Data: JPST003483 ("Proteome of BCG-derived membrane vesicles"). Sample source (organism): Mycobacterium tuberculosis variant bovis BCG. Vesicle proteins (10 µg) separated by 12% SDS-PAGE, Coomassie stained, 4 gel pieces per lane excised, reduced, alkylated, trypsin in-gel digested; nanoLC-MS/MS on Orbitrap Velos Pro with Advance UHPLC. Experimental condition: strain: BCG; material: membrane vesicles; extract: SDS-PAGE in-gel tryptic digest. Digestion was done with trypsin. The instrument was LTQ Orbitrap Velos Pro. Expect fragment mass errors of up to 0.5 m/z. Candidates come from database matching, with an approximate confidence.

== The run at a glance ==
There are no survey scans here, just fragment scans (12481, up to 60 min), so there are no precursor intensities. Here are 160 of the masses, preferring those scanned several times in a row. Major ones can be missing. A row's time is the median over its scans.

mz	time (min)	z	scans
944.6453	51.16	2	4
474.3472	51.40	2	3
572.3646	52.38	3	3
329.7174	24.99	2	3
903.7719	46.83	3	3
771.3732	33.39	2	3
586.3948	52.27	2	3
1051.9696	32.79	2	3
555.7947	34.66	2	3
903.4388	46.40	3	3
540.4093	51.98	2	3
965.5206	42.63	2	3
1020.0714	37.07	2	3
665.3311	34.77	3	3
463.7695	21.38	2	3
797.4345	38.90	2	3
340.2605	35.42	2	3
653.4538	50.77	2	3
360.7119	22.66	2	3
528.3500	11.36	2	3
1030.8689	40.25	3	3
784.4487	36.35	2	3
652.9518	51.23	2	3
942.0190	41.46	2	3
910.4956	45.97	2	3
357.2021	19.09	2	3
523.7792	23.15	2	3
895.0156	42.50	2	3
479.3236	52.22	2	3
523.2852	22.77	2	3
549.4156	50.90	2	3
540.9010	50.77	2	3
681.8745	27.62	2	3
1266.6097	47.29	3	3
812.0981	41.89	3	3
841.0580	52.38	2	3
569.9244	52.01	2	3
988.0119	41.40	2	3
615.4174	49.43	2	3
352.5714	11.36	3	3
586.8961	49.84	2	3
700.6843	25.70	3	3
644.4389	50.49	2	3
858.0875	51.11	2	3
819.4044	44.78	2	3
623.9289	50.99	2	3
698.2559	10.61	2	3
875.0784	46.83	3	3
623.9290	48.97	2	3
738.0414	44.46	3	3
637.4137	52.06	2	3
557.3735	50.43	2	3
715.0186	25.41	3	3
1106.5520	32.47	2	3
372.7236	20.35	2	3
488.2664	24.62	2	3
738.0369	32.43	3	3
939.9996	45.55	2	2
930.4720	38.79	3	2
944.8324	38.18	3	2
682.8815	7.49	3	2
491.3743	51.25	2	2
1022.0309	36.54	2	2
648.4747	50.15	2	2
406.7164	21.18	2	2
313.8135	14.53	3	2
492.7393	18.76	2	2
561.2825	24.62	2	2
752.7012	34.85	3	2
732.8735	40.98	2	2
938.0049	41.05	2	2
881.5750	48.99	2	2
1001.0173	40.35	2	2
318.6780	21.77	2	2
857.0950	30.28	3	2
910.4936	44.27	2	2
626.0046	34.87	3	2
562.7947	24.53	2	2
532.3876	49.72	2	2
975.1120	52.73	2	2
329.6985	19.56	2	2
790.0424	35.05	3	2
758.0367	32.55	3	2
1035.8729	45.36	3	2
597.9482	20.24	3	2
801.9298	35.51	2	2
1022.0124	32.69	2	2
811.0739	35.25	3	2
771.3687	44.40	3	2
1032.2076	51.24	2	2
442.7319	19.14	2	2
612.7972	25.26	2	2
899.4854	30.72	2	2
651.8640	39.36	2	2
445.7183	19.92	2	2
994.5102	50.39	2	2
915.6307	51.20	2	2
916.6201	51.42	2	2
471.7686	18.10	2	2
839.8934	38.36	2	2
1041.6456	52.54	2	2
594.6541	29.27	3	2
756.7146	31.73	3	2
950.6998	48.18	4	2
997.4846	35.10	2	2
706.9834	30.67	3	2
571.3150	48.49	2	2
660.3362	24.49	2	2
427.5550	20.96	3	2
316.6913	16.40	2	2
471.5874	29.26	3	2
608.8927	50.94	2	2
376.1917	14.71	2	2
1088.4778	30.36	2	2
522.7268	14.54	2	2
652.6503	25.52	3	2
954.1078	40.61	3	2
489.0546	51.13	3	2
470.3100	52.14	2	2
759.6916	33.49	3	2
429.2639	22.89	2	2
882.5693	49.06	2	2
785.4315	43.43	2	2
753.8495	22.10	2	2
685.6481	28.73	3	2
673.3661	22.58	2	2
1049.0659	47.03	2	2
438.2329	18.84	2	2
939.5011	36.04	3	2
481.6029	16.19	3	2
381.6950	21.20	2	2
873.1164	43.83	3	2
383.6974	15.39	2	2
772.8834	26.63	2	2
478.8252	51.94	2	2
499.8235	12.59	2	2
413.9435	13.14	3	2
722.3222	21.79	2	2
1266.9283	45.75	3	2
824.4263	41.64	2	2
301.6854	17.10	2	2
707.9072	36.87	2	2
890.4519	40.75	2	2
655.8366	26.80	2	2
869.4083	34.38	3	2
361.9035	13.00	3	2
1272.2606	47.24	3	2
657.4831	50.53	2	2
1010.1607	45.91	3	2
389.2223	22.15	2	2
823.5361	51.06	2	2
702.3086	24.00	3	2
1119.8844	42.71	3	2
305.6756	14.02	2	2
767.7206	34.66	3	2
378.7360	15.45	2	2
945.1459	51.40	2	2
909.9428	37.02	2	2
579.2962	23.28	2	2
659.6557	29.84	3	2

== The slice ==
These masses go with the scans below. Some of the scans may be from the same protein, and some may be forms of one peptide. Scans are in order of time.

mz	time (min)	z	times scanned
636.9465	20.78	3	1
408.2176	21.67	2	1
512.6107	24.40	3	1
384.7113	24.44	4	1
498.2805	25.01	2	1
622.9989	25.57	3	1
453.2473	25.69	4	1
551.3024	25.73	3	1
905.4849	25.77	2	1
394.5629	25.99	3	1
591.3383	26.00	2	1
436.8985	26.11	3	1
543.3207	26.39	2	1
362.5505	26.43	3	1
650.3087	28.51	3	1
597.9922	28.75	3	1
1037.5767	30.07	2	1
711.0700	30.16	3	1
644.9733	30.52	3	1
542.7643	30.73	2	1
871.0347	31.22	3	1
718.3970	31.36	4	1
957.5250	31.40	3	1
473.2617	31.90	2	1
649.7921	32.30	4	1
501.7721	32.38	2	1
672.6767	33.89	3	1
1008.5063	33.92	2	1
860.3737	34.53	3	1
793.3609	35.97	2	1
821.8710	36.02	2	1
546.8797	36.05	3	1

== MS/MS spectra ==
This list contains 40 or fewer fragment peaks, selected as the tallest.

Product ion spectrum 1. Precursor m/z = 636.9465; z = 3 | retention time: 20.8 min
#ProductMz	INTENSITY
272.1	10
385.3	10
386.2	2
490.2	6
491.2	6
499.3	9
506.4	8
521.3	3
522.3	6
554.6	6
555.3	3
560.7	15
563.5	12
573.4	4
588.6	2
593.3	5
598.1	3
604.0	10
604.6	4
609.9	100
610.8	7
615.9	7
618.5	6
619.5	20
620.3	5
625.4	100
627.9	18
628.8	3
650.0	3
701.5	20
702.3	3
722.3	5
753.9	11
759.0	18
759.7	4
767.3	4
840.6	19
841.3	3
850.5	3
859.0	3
What each peak is:
y3 +PLR 385.3
y4 +H 522.3
y5 +A 593.3
y6 +E 722.3
y7 +Q 850.5
y8^2 +M(+15.99) 499.3
y9^2 +Q 563.5
y10^2 +E 627.9
y11^2 +M(+15.99) 701.5
y12^2 +D 759.0
y13^2 +Y 840.6
y13^3 560.7
b6-17 767.3
b12-18^2 753.9
y3 M+1 386.2
Peptide call: QTYDM(+15.99)EQM(+15.99)QEAHPLR (confidence 0.99)

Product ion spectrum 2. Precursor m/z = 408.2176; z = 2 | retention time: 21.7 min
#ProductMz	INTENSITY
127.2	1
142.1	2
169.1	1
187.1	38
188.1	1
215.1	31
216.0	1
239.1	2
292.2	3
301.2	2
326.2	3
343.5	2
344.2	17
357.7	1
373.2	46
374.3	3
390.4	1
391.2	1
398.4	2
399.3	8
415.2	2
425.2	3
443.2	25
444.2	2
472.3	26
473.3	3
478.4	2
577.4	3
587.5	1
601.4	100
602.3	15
What each peak is:
y3 +PTR 373.2
y4 +V 472.3
y5 +E 601.4
y5^2 301.2
b2 +DV 215.1
b3 +E 344.2
b4 +V 443.2
y5-18^2 292.2
b3-18 326.2
b4-18 425.2
a2 187.1
precursor-18^2 399.3
y3 M+1 374.3
b4 M+1 444.2
y4 M+1 473.3
y5 M+1 602.3
Peptide call: DVEVPTR (confidence 0.98)

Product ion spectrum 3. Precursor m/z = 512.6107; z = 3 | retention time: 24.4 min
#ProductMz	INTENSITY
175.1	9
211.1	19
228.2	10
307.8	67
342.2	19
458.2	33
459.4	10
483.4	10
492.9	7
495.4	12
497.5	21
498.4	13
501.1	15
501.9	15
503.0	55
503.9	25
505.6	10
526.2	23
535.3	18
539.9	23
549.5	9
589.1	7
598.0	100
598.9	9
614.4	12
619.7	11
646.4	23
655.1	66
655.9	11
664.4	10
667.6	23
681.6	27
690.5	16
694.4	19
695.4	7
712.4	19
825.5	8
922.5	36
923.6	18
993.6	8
What each peak is:
y1 +R 175.1
y3 +PW 458.2
y4 +R 614.4
y4^2 307.8
y9^2 549.5
y10^2 +P 598.0
y11^2 +N 655.1
b2 +AR 228.2
b3 +N 342.2
b5 +PS 526.2
b7 +PA 694.4
b9 +LD 922.5
b10^2 +R 539.9
b12^2 +PW 681.6
y5-17 712.4
y6-17 825.5
b2-17 211.1
y3 M+1 459.4
b7 M+1 695.4
b9 M+1 923.6
Peptide call: ARNPSPALDRPWR (confidence 0.99)

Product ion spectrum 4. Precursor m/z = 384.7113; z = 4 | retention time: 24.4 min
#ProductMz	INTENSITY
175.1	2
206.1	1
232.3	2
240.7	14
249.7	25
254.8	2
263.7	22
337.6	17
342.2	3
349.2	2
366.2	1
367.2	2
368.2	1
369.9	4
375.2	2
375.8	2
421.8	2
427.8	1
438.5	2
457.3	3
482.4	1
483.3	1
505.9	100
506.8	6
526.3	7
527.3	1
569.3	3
The same neutral mass as scan 3, at another charge and at about the same time. The peaks in common include that scan's b3, b5 and y1.
What each peak is:
y1 +R 175.1
y7^2 457.3
y8^2 +P 505.9
y8^3 337.6
b3 +ARN 342.2
b5 +PS 526.3
b5^2 263.7
b5 M+1 527.3
Peptide call: ARNPSPALDRPWR (confidence 0.98)

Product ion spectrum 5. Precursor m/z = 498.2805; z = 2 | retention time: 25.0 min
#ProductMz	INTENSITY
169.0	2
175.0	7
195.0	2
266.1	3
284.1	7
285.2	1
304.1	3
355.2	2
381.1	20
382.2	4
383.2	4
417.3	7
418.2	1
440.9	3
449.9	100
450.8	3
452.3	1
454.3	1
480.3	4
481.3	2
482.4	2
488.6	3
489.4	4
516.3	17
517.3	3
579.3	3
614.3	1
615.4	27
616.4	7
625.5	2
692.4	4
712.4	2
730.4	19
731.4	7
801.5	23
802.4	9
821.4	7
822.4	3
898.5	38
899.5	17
What each peak is:
y1 +R 175.0
y2 +E 304.1
y3 +I 417.3
y4 +V 516.3
y5 +V 615.4
y6 +D 730.4
y7 +A 801.5
y8 +P 898.5
y8^2 449.9
b2 +PP 195.0
b3 +A 266.1
b4 +D 381.1
b5 +V 480.3
b6 +V 579.3
b7 +I 692.4
b8 +E 821.4
y6-18 712.4
precursor-18^2 489.4
b4 M+1 382.2
y3 M+1 418.2
b5 M+1 481.3
y4 M+1 517.3
y5 M+1 616.4
y6 M+1 731.4
y7 M+1 802.4
b8 M+1 822.4
y8 M+1 899.5
Peptide call: PPADVVIER (confidence 0.99)

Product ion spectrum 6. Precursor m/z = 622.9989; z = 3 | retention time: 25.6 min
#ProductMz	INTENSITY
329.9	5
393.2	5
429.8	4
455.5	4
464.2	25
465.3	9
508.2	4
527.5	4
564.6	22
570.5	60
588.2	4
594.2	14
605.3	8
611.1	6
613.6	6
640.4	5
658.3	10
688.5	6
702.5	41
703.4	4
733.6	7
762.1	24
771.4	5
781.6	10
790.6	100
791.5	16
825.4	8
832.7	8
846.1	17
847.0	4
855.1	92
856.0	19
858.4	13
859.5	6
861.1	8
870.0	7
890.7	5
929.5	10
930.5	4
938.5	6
What each peak is:
y4 464.2
y5 +H(+57.02) 658.3
y6 +I 771.4
y7 +S 858.4
y7^2 429.8
y8 +A 929.5
y13^2 733.6
y14^2 +G 762.1
y15^2 +G 790.6
y16^2 +E 855.1
y16^3 570.5
y17^3 +A 594.2
b9 825.4
b10 +I 938.5
b13^2 +ASI 605.3
b14^2 +H(+57.02) 702.5
b16^2 +PY 832.7
b17^2 +G 861.1
y5-18 640.4
y15-18^2 781.6
y16-18^2 846.1
y4 M+1 465.3
y7 M+1 859.5
y8 M+1 930.5
Peptide call: SAEGGARPVIASIH(+57.02)PYGK (confidence 0.90)

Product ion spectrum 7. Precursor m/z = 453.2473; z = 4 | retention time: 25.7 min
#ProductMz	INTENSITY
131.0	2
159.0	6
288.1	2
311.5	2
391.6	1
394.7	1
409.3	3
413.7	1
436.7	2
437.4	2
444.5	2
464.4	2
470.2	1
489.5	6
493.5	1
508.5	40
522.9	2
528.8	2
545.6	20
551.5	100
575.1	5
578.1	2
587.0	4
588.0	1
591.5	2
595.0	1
What each peak is:
y14^3 489.5
y15^3 +G 508.5
y16^3 +E 551.5
y17^3 +A 575.1
b2 +SA 159.0
y16-18^3 545.6
Peptide call: SAEGGARPVIASIHPYGK (confidence 0.90)

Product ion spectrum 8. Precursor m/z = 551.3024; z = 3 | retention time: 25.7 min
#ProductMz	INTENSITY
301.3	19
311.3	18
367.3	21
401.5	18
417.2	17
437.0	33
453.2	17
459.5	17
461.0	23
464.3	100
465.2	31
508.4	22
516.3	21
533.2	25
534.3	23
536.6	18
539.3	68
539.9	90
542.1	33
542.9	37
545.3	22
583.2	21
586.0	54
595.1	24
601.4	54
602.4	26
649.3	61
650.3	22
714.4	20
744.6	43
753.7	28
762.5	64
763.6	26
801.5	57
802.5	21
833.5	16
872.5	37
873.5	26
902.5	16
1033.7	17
Against scan 6, this peptide measures about 215.09 Da lighter. Recurring here: that scan's y4. Moved by the same mass, divided by the ion's charge: that scan's b14^2 to 595.1 (b12^2 here), b17^2 to 753.7 (b15^2 here), y8 to 714.4 (y6 here).
What each peak is:
y3 +YGK 367.3
y4 +P 464.3
y5 +H 601.4
y5^2 301.3
y6 +I 714.4
y7 +S 801.5
y7^2 401.5
y8 +A 872.5
y8^2 437.0
y10^2 +VI 542.9
y15^3 508.4
b12^2 595.1
b15^2 +PYG 753.7
b5-18 453.2
b7-18 649.3
b9-18 833.5
b10-18^2 461.0
b11-18 1033.7
b12-18^2 586.0
b15-18^2 744.6
precursor-18^3 545.3
y4 M+1 465.2
y5 M+1 602.4
b7-18 M+1 650.3
y7 M+1 802.5
y8 M+1 873.5
Peptide call: EGGARPVIASIHPYGK (confidence 0.99)

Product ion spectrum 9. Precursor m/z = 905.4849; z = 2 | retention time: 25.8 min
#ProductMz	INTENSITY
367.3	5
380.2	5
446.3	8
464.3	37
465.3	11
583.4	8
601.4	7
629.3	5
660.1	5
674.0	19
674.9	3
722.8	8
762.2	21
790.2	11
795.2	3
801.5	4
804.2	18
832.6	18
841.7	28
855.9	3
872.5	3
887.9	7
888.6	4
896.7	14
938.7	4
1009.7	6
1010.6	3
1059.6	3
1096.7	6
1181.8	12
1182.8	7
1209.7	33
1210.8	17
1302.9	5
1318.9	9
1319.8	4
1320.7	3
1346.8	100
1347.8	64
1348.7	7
Compared with scan 6, this peptide measures about 57.02 Da lighter. The peaks in common include that scan's b10 and y4. Moved by the same mass, divided by the ion's charge: that scan's b14^2 to 674.0, b16^2 to 804.2, b17^2 to 832.6, y7 to 801.5, y8 to 872.5.
What each peak is:
y3 +YGK 367.3
y4 +P 464.3
y7 +SIH 801.5
y8 +A 872.5
y11 +PVI 1181.8
y15^2 762.2
b7 629.3
b10 +PVI 938.7
b11 +A 1009.7
b12 +S 1096.7
b13 +I 1209.7
b14 +H 1346.8
b14^2 674.0
b15^2 +P 722.8
b16^2 +Y 804.2
b17^2 +G 832.6
y4-18 446.3
y5-18 583.4
precursor-18^2 896.7
y4 M+1 465.3
b11 M+1 1010.6
y11 M+1 1182.8
b13 M+1 1210.8
b14 M+1 1347.8
Peptide call: SAEGGARPVIASIHPYGK (confidence 0.99)

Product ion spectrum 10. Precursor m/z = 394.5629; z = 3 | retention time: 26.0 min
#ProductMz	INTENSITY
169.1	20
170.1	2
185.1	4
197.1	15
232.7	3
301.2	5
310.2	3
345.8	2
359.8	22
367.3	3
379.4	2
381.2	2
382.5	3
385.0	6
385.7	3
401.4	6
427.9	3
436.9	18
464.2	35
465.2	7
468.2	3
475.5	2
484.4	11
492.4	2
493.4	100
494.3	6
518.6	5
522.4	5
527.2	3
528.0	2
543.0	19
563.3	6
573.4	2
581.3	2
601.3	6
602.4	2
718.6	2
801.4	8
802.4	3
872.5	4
Against scan 8, the neutral mass is about 470.22 Da lighter. Recurring here: that scan's y4, y5, y5^2, y7, y7^2, y8, y8^2 and y10^2. Shifted by that mass, divided by the ion's charge: that scan's b12^2 to 359.8 (b7^2 here).
What each peak is:
y3 +YGK 367.3
y4 +P 464.2
y4^2 232.7
y5 +H 601.3
y5^2 301.2
y7 +SI 801.4
y7^2 401.4
y8 +A 872.5
y8^2 436.9
y9^2 +I 493.4
y10^2 +V 543.0
b2 +PV 197.1
b3 +I 310.2
b4 +A 381.2
b5 +S 468.2
b6 +I 581.3
b7^2 +H 359.8
y9-18^2 484.4
b6-18 563.3
a2 169.1
y4 M+1 465.2
y5 M+1 602.4
y7 M+1 802.4
Peptide call: PVIASIHPYGK (confidence 0.99)

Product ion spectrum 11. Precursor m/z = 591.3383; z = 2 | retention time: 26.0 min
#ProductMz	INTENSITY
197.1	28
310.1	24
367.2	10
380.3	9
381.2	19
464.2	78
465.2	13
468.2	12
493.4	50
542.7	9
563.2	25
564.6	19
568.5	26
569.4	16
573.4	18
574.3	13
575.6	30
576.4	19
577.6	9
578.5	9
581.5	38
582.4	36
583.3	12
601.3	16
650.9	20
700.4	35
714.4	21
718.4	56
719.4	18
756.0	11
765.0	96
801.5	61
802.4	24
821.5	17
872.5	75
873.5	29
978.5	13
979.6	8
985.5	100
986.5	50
Same neutral mass as scan 10, in a different charge state and at about the same time. Shared peaks include scan 10's b6, y3, y4, y5, y7, y8, y9^2 and y10^2.
What each peak is:
y3 +YGK 367.2
y4 +P 464.2
y5 +H 601.3
y6 +I 714.4
y7 +S 801.5
y8 +A 872.5
y9 +I 985.5
y9^2 493.4
y10^2 +V 542.7
b2 +PV 197.1
b3 +I 310.1
b4 +A 381.2
b5 +S 468.2
b6 +I 581.5
b7 +H 718.4
b9 +PY 978.5
b7-18 700.4
y4 M+1 465.2
b7 M+1 719.4
y7 M+1 802.4
y8 M+1 873.5
b9 M+1 979.6
y9 M+1 986.5
Peptide call: PVIASIHPYGK (confidence 0.99)

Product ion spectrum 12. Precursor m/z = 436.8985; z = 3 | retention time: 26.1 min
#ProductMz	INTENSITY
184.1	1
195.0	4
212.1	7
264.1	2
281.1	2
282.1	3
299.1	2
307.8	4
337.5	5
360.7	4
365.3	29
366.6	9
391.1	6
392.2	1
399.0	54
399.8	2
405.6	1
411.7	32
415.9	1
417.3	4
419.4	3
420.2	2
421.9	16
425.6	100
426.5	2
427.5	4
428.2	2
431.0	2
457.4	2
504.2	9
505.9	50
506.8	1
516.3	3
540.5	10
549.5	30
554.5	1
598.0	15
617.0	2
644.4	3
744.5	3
Relative to scan 3, this peptide measures about 227.14 Da lighter. Shared peaks include that scan's y4^2, y9^2 and y10^2.
What each peak is:
y4^2 307.8
y5^2 +D 365.3
y6^2 +L 421.9
y7^2 +A 457.4
y8^2 +P 505.9
y9^2 +S 549.5
y9^3 366.6
y10^2 +P 598.0
y10^3 399.0
b2 +NP 212.1
y9-18^2 540.5
b2-17 195.0
b3-18 281.1
b8-18^2 417.3
Peptide call: NPSPALDRPWR (confidence 0.99)

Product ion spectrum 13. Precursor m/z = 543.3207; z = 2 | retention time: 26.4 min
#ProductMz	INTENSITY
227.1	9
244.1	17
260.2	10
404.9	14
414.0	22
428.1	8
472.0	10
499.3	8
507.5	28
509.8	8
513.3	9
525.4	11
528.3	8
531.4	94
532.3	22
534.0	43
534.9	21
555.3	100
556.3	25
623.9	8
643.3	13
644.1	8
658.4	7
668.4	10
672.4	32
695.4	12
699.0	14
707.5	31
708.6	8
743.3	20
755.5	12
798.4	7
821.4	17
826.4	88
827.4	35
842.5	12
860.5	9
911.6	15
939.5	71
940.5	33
What each peak is:
y2 +IK 260.2
y5 +LSA 531.4
y7 +PD 743.3
y8 +V 842.5
b2 +SR 244.1
b5 +VPD 555.3
b6 +L 668.4
b7 +S 755.5
b8 +A 826.4
b9 +I 939.5
y5-18 513.3
b2-17 227.1
a8 798.4
a9 911.6
precursor-18^2 534.0
y5 M+1 532.3
b5 M+1 556.3
b8 M+1 827.4
b9 M+1 940.5
Peptide call: SRVPDLSAIK (confidence 0.99)

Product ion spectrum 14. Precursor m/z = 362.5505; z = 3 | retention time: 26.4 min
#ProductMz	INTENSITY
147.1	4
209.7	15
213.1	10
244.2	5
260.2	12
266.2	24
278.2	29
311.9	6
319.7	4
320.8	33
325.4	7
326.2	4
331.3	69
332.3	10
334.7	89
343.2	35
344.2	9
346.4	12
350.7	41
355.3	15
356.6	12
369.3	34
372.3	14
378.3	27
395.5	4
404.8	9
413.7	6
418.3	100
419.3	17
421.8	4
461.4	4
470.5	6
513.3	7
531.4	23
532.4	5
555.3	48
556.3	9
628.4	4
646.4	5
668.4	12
The same neutral mass as scan 13, at another charge and at about the same time. The peaks in common include scan 13's b2, b5, b6, y2 and y5.
What each peak is:
y1 +K 147.1
y2 +I 260.2
y3 +A 331.3
y4 +S 418.3
y4^2 209.7
y5 +L 531.4
y5^2 266.2
y6 +D 646.4
y7^2 +P 372.3
y8^2 +V 421.8
b2 +SR 244.2
b3 +V 343.2
b5 +PD 555.3
b5^2 278.2
b6 +L 668.4
b6^2 334.7
b7^2 +S 378.3
b8^2 +A 413.7
b9^2 +I 470.5
y5-18 513.3
y6-18 628.4
b7-18^2 369.3
b8-18^2 404.8
b9-18^2 461.4
precursor-18^3 356.6
y4 M+1 419.3
y5 M+1 532.4
b5 M+1 556.3
Peptide call: SRVPDLSAIK (confidence 0.99)

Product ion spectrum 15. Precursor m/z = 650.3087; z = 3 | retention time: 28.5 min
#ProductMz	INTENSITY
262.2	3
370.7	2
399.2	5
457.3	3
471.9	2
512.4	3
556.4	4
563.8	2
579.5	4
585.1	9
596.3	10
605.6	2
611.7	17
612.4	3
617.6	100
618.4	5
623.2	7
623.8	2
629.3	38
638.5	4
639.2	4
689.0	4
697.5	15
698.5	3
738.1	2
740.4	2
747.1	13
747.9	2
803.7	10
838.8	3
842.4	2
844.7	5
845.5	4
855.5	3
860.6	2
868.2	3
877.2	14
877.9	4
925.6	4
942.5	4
What each peak is:
y2 +SR 262.2
y3 +H 399.2
y4 +L 512.4
y6 +NN 740.4
y7 +D 855.5
y8 +S 942.5
y8^2 471.9
y12^2 697.5
y13^2 +V 747.1
y14^2 +L 803.7
y15^2 +M(+15.99) 877.2
y15^3 585.1
b4 457.3
b5 +V 556.4
b8 +C(+57.02)GS 860.6
b15^2 844.7
b11-18^2 596.3
y16-18^3 or y16-17^3 611.7
y11^2 or y16^3 617.6
Peptide call: VPM(+15.99)LVC(+57.02)GSFSDNNLHSR (confidence 0.99)

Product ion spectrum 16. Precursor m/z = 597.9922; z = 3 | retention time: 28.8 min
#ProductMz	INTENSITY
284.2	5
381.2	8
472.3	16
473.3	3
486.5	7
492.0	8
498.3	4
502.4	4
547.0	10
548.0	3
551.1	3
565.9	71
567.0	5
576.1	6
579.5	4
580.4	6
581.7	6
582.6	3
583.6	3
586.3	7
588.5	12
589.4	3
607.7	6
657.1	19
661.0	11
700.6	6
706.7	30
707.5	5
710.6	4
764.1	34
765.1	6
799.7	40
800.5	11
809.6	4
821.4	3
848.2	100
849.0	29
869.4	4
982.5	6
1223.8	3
Compared with scan 5, this peptide measures about 796.41 Da heavier. The peaks in common include that scan's b4, b6 and b8. Shifted by that mass, divided by the ion's charge: scan 5's y8^2 to 848.2 (y15^2 here).
What each peak is:
y4 472.3
y6 +VE 700.6
y8^2 +RD 486.5
y10^2 +IE 607.7
y11^2 +V 657.1
y12^2 +V 706.7
y13^2 +D 764.1
y14^2 +A 799.7
y15^2 +P 848.2
y15^3 565.9
b4 381.2
b6 +VV 579.5
b8 +IE 821.4
b10^2 +RD 547.0
b12^2 +VE 661.0
b13^2 +V 710.6
b15^2 +PT 809.6
y4 M+1 473.3
Peptide call: PPADVVIERDVEVPTR (confidence 0.99)

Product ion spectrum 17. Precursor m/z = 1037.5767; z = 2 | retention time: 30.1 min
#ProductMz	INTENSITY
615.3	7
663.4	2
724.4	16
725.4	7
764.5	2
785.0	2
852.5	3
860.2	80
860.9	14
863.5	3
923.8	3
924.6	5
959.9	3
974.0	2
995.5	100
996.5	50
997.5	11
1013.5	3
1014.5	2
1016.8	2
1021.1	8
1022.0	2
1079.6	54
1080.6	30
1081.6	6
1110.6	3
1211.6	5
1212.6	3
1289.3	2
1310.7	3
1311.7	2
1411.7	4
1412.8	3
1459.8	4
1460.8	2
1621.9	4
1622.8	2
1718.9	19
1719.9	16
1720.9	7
What each peak is:
y5 615.3
y9 995.5
y10 +D 1110.6
y11 +T 1211.6
y12 +V 1310.7
y13 +T 1411.7
y15 +PI 1621.9
y16 +P 1718.9
y16^2 860.2
b7 663.4
b8 +T 764.5
b9 +V 863.5
b11 +TD 1079.6
b15 1459.8
y9 M+1 996.5
b11 M+1 1080.6
y11 M+1 1212.6
y12 M+1 1311.7
y13 M+1 1412.8
b15 M+1 1460.8
y15 M+1 1622.8
y16 M+1 1719.9
Peptide call: GVAKPPITVTDPPADVVIER (confidence 0.99)

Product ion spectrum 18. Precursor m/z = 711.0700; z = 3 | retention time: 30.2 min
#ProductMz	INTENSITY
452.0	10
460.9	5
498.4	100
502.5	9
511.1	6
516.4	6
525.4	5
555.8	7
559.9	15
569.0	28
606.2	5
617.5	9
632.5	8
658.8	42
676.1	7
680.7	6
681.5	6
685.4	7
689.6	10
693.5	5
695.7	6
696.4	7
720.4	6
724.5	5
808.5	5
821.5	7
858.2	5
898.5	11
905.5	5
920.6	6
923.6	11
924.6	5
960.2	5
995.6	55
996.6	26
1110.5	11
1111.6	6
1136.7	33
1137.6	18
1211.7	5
What each peak is:
y4 516.4
y8 898.5
y9 +P 995.6
y9^2 498.4
y10 +D 1110.5
y10^2 555.8
y11 +T 1211.7
b7 720.4
b8 +T 821.5
b9 +V 920.6
b9^2 460.9
b11 +TD 1136.7
b11^2 569.0
b12^2 +P 617.5
b16^2 808.5
b17^2 +V 858.2
b9-18^2 452.0
b10-18^2 502.5
b11-18^2 559.9
b18-18^2 905.5
y9 M+1 996.6
y10 M+1 1111.6
b11 M+1 1137.6
Peptide call: (+57.02)-GVAKPPITVTDPPADVVIER (confidence 0.25); else GVAK(+57.02)PPITVTDPPADVVIER (confidence 0.10)

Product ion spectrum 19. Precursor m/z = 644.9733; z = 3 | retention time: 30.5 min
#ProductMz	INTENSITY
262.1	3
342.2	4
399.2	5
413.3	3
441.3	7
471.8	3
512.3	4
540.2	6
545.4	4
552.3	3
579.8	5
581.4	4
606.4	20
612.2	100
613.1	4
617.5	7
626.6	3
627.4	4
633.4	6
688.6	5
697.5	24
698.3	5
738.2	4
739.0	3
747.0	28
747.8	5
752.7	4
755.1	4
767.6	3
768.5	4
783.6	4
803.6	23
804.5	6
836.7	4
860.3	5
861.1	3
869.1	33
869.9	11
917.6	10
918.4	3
Compared with scan 15, the neutral mass is about 16.01 Da lighter. Shared peaks include scan 15's y2, y3, y4, y8^2, y12^2, y13^2 and y14^2. Shifted by that mass, divided by the ion's charge: scan 15's b4 to 441.3, y15^2 to 869.1.
What each peak is:
y2 +SR 262.1
y3 +H 399.2
y4 +L 512.3
y5 +N 626.6
y8^2 +SDN 471.8
y9^2 +F 545.4
y11^2 +GS 617.5
y12^2 +C(+57.02) 697.5
y13^2 +V 747.0
y14^2 +L 803.6
y15^2 +M 869.1
y16^2 +P 917.6
y16^3 612.2
b4 441.3
y16-17^3 or y16-18^3 606.4
Peptide call: VPMLVC(+57.02)GSFSDNNLHSR (confidence 0.99)

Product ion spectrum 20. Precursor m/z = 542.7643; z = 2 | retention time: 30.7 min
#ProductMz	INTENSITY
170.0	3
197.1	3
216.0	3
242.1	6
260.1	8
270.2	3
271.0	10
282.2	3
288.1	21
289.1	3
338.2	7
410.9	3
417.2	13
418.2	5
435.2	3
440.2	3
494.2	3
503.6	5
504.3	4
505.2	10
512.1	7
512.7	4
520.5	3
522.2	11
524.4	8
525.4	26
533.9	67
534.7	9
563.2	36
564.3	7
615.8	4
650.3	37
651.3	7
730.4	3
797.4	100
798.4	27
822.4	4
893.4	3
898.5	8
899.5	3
What each peak is:
y2 +YR 338.2
y4 +PQ 563.2
y4^2 282.2
y5 +S 650.3
y6 +F 797.4
y7 +T 898.5
b2 +WT 288.1
b3 +F 435.2
b4 +S 522.2
b2-18 270.2
b2-17 271.0
b3-18 417.2
b4-18 504.3
b4-17 505.2
b6-17 730.4
b7-17 893.4
a2 260.1
a4 494.2
precursor-18^2 533.9
y4 M+1 564.3
y5 M+1 651.3
y6 M+1 798.4
y7 M+1 899.5
Peptide call: WTFSPQYR (confidence 0.99)

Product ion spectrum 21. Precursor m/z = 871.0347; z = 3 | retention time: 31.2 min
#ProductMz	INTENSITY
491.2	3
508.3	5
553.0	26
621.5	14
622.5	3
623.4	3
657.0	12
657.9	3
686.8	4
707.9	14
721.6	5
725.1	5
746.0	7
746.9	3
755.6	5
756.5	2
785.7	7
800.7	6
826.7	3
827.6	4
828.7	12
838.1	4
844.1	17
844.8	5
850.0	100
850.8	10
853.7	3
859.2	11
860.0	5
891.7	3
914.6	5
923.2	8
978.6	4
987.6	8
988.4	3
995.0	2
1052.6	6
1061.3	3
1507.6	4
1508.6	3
What each peak is:
y3 +FWR 508.3
y8^2 553.0
y9^2 +H 621.5
y10^2 +A 657.0
y11^2 +E 721.6
y12^2 +Q 785.7
y14^2 +QM(+15.99) 923.2
y15^2 +E 987.6
y16^2 +M(+15.99) 1061.3
y16^3 707.9
b4 491.2
b12 1507.6
b16^2 995.0
y13-18^2 850.0
y15-18^2 978.6
y13^2 or b14^2 859.2
b12 M+1 1508.6
Peptide call: (-17.03)-QTYDM(+15.99)EQM(+15.99)QEAHPLRDDFWR (confidence 0.99)

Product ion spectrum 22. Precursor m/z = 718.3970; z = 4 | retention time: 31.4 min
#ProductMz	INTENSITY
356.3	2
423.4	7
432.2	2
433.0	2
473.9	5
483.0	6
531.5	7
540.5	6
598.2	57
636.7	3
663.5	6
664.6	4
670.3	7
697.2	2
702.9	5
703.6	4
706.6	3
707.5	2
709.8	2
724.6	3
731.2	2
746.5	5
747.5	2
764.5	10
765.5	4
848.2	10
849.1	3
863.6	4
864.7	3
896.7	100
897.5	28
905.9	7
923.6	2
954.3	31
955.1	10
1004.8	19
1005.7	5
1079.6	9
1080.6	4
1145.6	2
Relative to scan 17, this peptide measures about 796.42 Da heavier. Shared peaks include scan 17's b7, b8, b9 and b11.
What each peak is:
y12^2 706.6
y15^2 +PAD 848.2
y16^2 +P 896.7
y16^3 598.2
y17^2 +D 954.3
y18^2 +T 1004.8
b7 663.5
b8 +T 764.5
b9 +V 863.6
b9^2 432.2
b10^2 +T 483.0
b11 +D 1079.6
b11^2 540.5
b8-18 746.5
b8-18 M+1 747.5
b8 M+1 765.5
b11 M+1 1080.6
Peptide call: GVAKPPITVTDPPADVVIERDVEVPTR (confidence 0.90)

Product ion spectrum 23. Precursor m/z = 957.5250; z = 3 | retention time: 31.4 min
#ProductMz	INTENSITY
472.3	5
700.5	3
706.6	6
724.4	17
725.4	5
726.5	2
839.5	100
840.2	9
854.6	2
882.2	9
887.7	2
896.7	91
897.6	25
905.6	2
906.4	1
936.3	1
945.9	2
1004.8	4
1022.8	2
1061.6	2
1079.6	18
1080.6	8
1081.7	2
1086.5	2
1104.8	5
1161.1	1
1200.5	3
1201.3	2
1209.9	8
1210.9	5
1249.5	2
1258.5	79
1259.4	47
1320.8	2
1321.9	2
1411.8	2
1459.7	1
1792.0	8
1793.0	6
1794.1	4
The same neutral mass as scan 22, in a different charge state and at about the same time. Shared peaks include scan 22's b11, y12^2, y16^2 and y18^2.
What each peak is:
y4 472.3
y6 +VE 700.5
y12 1411.8
y12^2 706.6
y16 1792.0
y16^2 896.7
y18^2 +TD 1004.8
y20^2 +TV 1104.8
y22^2 +PI 1209.9
y23^2 +P 1258.5
y23^3 839.5
y24^3 +K 882.2
y25^3 +A 905.6
b11 1079.6
b15 1459.7
b21^2 1086.5
b21^3 724.4
b23^2 +VE 1200.5
y16-18^2 887.7
b11 M+1 1080.6
y16 M+1 1793.0
Peptide call: GVAKPPITVTDPPADVVIERDVEVPTR (confidence 0.90)

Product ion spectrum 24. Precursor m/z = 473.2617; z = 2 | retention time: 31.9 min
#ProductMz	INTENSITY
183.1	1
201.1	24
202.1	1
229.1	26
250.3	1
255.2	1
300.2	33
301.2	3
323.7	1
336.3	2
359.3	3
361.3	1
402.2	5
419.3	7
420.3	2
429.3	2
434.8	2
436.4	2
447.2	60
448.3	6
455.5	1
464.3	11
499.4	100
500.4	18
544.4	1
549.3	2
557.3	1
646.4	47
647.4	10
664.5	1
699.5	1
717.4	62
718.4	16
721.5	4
What each peak is:
y4 402.2
y5 +P 499.4
y6 +F 646.4
y7 +A 717.4
y7^2 359.3
b2 +DL 229.1
b3 +A 300.2
b4 +F 447.2
b4-18 429.3
a2 201.1
a4 419.3
precursor-18^2 464.3
b4 M+1 448.3
y5 M+1 500.4
y6 M+1 647.4
y7 M+1 718.4
Peptide call: DLAFPGGIR (confidence 0.99)

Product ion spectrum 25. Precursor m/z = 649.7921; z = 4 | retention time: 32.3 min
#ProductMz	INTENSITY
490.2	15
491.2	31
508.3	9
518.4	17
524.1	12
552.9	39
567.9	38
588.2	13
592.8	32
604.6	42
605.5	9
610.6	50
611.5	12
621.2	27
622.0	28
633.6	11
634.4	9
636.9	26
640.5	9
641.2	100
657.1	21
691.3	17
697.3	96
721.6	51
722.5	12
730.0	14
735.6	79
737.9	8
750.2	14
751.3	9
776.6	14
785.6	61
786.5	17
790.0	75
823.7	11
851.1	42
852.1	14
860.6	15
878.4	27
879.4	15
Relative to scan 21, the neutral mass is about 14.94 Da lighter. Shared peaks include that scan's y8^2, y10^2, y11^2 and y12^2.
What each peak is:
y8^2 552.9
y10^2 +AH 657.1
y11^2 +E 721.6
y12^2 +Q 785.6
y13^2 +M 851.1
y13^3 567.9
y14^3 +Q 610.6
y17^3 +DME 735.6
y18^3 +Y 790.0
b6-18 750.2
b7-18 878.4
b4-18 or y3-18 490.2
y3 or b4 508.3
y16^3 or b17^3 697.3
b7-18 M+1 879.4
Peptide call: QTYDMEQMQEAHPLRDDFWR (confidence 0.99)

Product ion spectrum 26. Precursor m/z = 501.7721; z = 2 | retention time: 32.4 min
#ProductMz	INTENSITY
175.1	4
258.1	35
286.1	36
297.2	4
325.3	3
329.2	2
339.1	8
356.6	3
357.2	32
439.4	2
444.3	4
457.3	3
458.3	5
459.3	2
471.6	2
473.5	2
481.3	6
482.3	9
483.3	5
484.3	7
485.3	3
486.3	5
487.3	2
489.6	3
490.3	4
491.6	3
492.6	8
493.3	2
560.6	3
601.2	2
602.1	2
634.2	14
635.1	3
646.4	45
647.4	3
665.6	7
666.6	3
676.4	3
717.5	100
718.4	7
What each peak is:
y1 +R 175.1
y6 646.4
y7 +A 717.5
b2 +(+57.02)-DL 286.1
b3 +A 357.2
y5-18 481.3
y5-17 482.3
b3-18 339.1
b4-18 486.3
a2 258.1
a3 329.2
precursor-18^2 492.6
b4-18 M+1 487.3
y6 M+1 647.4
y7 M+1 718.4
Peptide call: (+57.02)-DLAFPGGIR (confidence 0.25); else D(+57.02)LAFPGGIR (confidence 0.15)

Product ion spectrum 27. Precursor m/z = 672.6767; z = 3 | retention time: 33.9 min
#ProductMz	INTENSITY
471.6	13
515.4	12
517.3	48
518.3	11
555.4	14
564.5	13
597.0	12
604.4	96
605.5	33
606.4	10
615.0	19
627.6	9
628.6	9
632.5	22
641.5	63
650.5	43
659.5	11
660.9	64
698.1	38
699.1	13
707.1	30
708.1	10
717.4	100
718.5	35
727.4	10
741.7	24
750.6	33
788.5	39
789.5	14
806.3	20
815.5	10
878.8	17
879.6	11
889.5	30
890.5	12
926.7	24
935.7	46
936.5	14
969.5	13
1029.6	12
What each peak is:
y4 517.3
y5 +S 604.4
y6 +L 717.4
y7 +A 788.5
y8 +T 889.5
b7 806.3
b8 +Y 969.5
b10^2 +SA 564.5
b11^2 +T 615.0
b12^2 +A 650.5
b13^2 +L 707.1
b14^2 +S 750.6
b17^2 +EQL 935.7
y10-18^2 515.4
b10-18^2 555.4
b17-18^2 926.7
y4 M+1 518.3
y5 M+1 605.5
y6 M+1 718.5
y7 M+1 789.5
y8 M+1 890.5
Peptide call: GGKWETFYSATALSEQLK (confidence 0.99)

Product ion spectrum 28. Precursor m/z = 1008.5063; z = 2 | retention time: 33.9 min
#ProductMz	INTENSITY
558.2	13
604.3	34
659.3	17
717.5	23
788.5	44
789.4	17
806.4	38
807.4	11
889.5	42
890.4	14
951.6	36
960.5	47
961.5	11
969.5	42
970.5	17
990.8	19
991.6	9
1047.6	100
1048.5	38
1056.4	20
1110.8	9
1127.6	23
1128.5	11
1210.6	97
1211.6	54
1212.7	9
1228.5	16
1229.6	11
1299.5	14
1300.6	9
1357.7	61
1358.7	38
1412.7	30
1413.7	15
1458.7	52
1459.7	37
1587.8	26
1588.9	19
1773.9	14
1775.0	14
The same neutral mass as scan 27, in a different charge state and at about the same time. Shared peaks include scan 27's b7, b8, y5, y6, y7 and y8.
What each peak is:
y5 604.3
y6 +L 717.5
y7 +A 788.5
y8 +T 889.5
y9 +A 960.5
y10 +S 1047.6
y11 +Y 1210.6
y12 +F 1357.7
y13 +T 1458.7
y14 +E 1587.8
y15 +W 1773.9
y16^2 +K 951.6
b5 558.2
b6 +T 659.3
b7 +F 806.4
b8 +Y 969.5
b9 +S 1056.4
b10 +A 1127.6
b11 +T 1228.5
b12 +A 1299.5
b13 +L 1412.7
b7 M+1 807.4
y8 M+1 890.4
y9 M+1 961.5
b8 M+1 970.5
y10 M+1 1048.5
b10 M+1 1128.5
y11 M+1 1211.6
b11 M+1 1229.6
b12 M+1 1300.6
y12 M+1 1358.7
b13 M+1 1413.7
y13 M+1 1459.7
y14 M+1 1588.9
y15 M+1 1775.0
Peptide call: GGKWETFYSATALSEQLK (confidence 0.99)

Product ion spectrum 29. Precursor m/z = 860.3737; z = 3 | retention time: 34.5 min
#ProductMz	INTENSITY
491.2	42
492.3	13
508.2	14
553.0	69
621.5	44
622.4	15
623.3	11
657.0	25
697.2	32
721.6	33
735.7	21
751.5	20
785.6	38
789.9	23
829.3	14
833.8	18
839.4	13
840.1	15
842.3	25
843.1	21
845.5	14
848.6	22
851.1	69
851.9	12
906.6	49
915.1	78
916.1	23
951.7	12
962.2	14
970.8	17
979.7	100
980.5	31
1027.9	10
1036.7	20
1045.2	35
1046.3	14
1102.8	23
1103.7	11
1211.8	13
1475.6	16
Compared with scan 25, this peptide measures about 17.04 Da lighter. The peaks in common include that scan's y8^2, y10^2, y11^2, y12^2, y13^2, y17^3 and y18^3.
What each peak is:
y3 +FWR 508.2
y8^2 553.0
y9^2 +H 621.5
y10^2 +A 657.0
y11^2 +E 721.6
y12^2 +Q 785.6
y13^2 +M 851.1
y14^2 +Q 915.1
y15^2 +E 979.7
y16^2 +M 1045.2
y16^3 697.2
y17^2 +D 1102.8
y17^3 735.7
y18^3 +Y 789.9
b4 491.2
b6 +ME 751.5
b12 1475.6
b17-18^2 or b17-17^2 1027.9
b4 M+1 492.3
Peptide call: (-17.03)-QTYDMEQMQEAHPLRDDFWR (confidence 0.99)

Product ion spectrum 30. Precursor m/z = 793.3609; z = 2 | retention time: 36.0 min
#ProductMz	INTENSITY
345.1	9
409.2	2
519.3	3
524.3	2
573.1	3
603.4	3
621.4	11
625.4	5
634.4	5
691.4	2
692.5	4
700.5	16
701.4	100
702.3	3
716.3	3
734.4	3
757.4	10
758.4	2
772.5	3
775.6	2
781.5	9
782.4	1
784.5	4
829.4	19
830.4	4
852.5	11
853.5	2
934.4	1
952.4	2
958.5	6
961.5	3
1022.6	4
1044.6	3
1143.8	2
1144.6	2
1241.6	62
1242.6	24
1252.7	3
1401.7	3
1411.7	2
What each peak is:
y3 +AYR 409.2
y4 +D 524.3
y5 +T 625.4
y6 +F 772.5
y7 +G 829.4
y8 +E 958.5
y9 +W 1144.6
y9^2 573.1
y10 +P 1241.6
y10^2 621.4
y11 +C(+57.02) 1401.7
y11^2 701.4
b3 +AIC(+57.02) 345.1
b6 +PWE 757.4
b8 +GF 961.5
b12 1411.7
y11-18^2 692.5
b9-18 1044.6
precursor-18^2 784.5
b6 M+1 758.4
y7 M+1 830.4
y10 M+1 1242.6
Peptide call: AIC(+57.02)PWEGFTDAYR (confidence 0.99)

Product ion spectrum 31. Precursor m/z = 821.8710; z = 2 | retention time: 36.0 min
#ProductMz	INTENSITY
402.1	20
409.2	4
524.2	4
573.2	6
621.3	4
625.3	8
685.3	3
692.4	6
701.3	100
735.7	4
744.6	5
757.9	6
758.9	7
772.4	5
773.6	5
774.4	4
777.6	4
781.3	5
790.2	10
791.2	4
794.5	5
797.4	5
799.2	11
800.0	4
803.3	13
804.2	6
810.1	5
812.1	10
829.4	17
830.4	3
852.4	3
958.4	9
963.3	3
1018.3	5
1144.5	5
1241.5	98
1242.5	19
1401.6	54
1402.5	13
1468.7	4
Compared with scan 30, this peptide measures about 57.02 Da heavier. The peaks in common include that scan's y6, y7, y8, y9, y10, y10^2, y11 and y11^2. Shifted by that mass: that scan's b3 to 402.1, b8 to 1018.3, b12 to 1468.7.
What each peak is:
y3 +AYR 409.2
y4 +D 524.2
y5 +T 625.3
y6 +F 772.4
y7 +G 829.4
y8 +E 958.4
y9 +W 1144.5
y10 +P 1241.5
y10^2 621.3
y11 +C(+57.02) 1401.6
y11^2 701.3
y12^2 +I 757.9
b3 +(+57.02)-AIC(+57.02) 402.1
b5 +PW 685.3
b8 +EGF 1018.3
b12 1468.7
y11-18^2 692.4
b6-17 797.4
y7 M+1 830.4
y10 M+1 1242.5
y11 M+1 1402.5
Peptide call: (+57.02)-AIC(+57.02)PWEGFTDAYR (confidence 0.85)

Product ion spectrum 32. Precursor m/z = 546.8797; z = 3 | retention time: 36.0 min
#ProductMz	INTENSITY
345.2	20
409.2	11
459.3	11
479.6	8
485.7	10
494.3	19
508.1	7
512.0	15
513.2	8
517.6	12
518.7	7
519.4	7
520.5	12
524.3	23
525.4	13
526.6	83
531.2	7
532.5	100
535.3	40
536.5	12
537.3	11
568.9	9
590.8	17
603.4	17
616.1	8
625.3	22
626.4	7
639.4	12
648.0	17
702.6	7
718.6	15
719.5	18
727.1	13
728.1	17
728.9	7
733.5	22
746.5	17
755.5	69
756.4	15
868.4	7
What each peak is:
y3 +AYR 409.2
y4 +D 524.3
y5 +T 625.3
y10^2 648.0
y11^2 +C(+57.02) 728.1
b3 +AIC(+57.02) 345.2
b10^2 616.1
y5 M+1 626.4
Peptide call: AIC(+57.02)PWEGFTDAYR + an iron(III) ion in place of three protons (+52.911 Da) (site open) (confidence 0.40)

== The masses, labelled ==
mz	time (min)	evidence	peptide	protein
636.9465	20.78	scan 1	QTYDM(+15.99)EQM(+15.99)QEAHPLR	Hydrolase (A0A045ISS9)
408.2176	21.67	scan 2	DVEVPTR	Hydrolase (A0A045ISS9)
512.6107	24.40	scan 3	ARNPSPALDRPWR	Hydrolase (A0A045ISS9)
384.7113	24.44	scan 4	ARNPSPALDRPWR	Hydrolase (A0A045ISS9)
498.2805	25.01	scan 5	PPADVVIER	Hydrolase (A0A045ISS9)
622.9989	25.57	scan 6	SAEGGARPVIASIH(+57.02)PYGK	Hydrolase (A0A045ISS9)
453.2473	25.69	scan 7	SAEGGARPVIASIHPYGK	Hydrolase (A0A045ISS9)
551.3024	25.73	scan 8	EGGARPVIASIHPYGK	Hydrolase (A0A045ISS9)
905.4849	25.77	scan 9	SAEGGARPVIASIHPYGK	Hydrolase (A0A045ISS9)
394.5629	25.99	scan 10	PVIASIHPYGK	Hydrolase (A0A045ISS9)
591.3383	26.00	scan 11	PVIASIHPYGK	Hydrolase (A0A045ISS9)
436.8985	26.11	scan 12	NPSPALDRPWR	Hydrolase (A0A045ISS9)
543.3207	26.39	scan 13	SRVPDLSAIK	Hydrolase (A0A045ISS9)
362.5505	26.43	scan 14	SRVPDLSAIK	Hydrolase (A0A045ISS9)
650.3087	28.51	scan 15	VPM(+15.99)LVC(+57.02)GSFSDNNLHSR	Hydrolase (A0A045ISS9)
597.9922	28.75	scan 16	PPADVVIERDVEVPTR	Hydrolase (A0A045ISS9)
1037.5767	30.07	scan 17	GVAKPPITVTDPPADVVIER	Hydrolase (A0A045ISS9)
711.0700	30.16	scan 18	(+57.02)-GVAKPPITVTDPPADVVIER (only a guess)	Hydrolase (A0A045ISS9), if the peptide is right
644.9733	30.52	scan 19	VPMLVC(+57.02)GSFSDNNLHSR	Hydrolase (A0A045ISS9)
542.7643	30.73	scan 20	WTFSPQYR	Hydrolase (A0A045ISS9)
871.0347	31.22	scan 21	(-17.03)-QTYDM(+15.99)EQM(+15.99)QEAHPLRDDFWR	Hydrolase (A0A045ISS9)
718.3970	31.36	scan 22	GVAKPPITVTDPPADVVIERDVEVPTR	Hydrolase (A0A045ISS9)
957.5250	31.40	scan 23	GVAKPPITVTDPPADVVIERDVEVPTR	Hydrolase (A0A045ISS9)
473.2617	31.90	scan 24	DLAFPGGIR	Hydrolase (A0A045ISS9)
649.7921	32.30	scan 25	QTYDMEQMQEAHPLRDDFWR	Hydrolase (A0A045ISS9)
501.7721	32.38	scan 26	(+57.02)-DLAFPGGIR (only a guess)	Hydrolase (A0A045ISS9), if the peptide is right
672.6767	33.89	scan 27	GGKWETFYSATALSEQLK	Hydrolase (A0A045ISS9)
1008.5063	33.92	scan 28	GGKWETFYSATALSEQLK	Hydrolase (A0A045ISS9)
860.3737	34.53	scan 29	(-17.03)-QTYDMEQMQEAHPLRDDFWR	Hydrolase (A0A045ISS9)
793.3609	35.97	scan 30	AIC(+57.02)PWEGFTDAYR	Hydrolase (A0A045ISS9)
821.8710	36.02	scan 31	(+57.02)-AIC(+57.02)PWEGFTDAYR	Hydrolase (A0A045ISS9)
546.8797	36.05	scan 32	AIC(+57.02)PWEGFTDAYR + an iron(III) ion in place of three protons (+52.911 Da) (site open) (only a guess)	Hydrolase (A0A045ISS9), if the peptide is right

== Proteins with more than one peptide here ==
- Scans 1, 2, 3, 4, 5, 6, 7, 8, 9, 10, 11, 12, 13, 14, 15, 16, 17, 19, 20, 21, 22, 23, 24, 25, 27, 28, 29, 30 and 31: 18 peptides of Hydrolase (cocE_1, A0A045ISS9). These scans cover residues 2-14, 28-54, 66-83, 94-101, 200-221, 239-285 and 306-323 of its 561 residues. Scans 18, 26 and 32 may belong here too.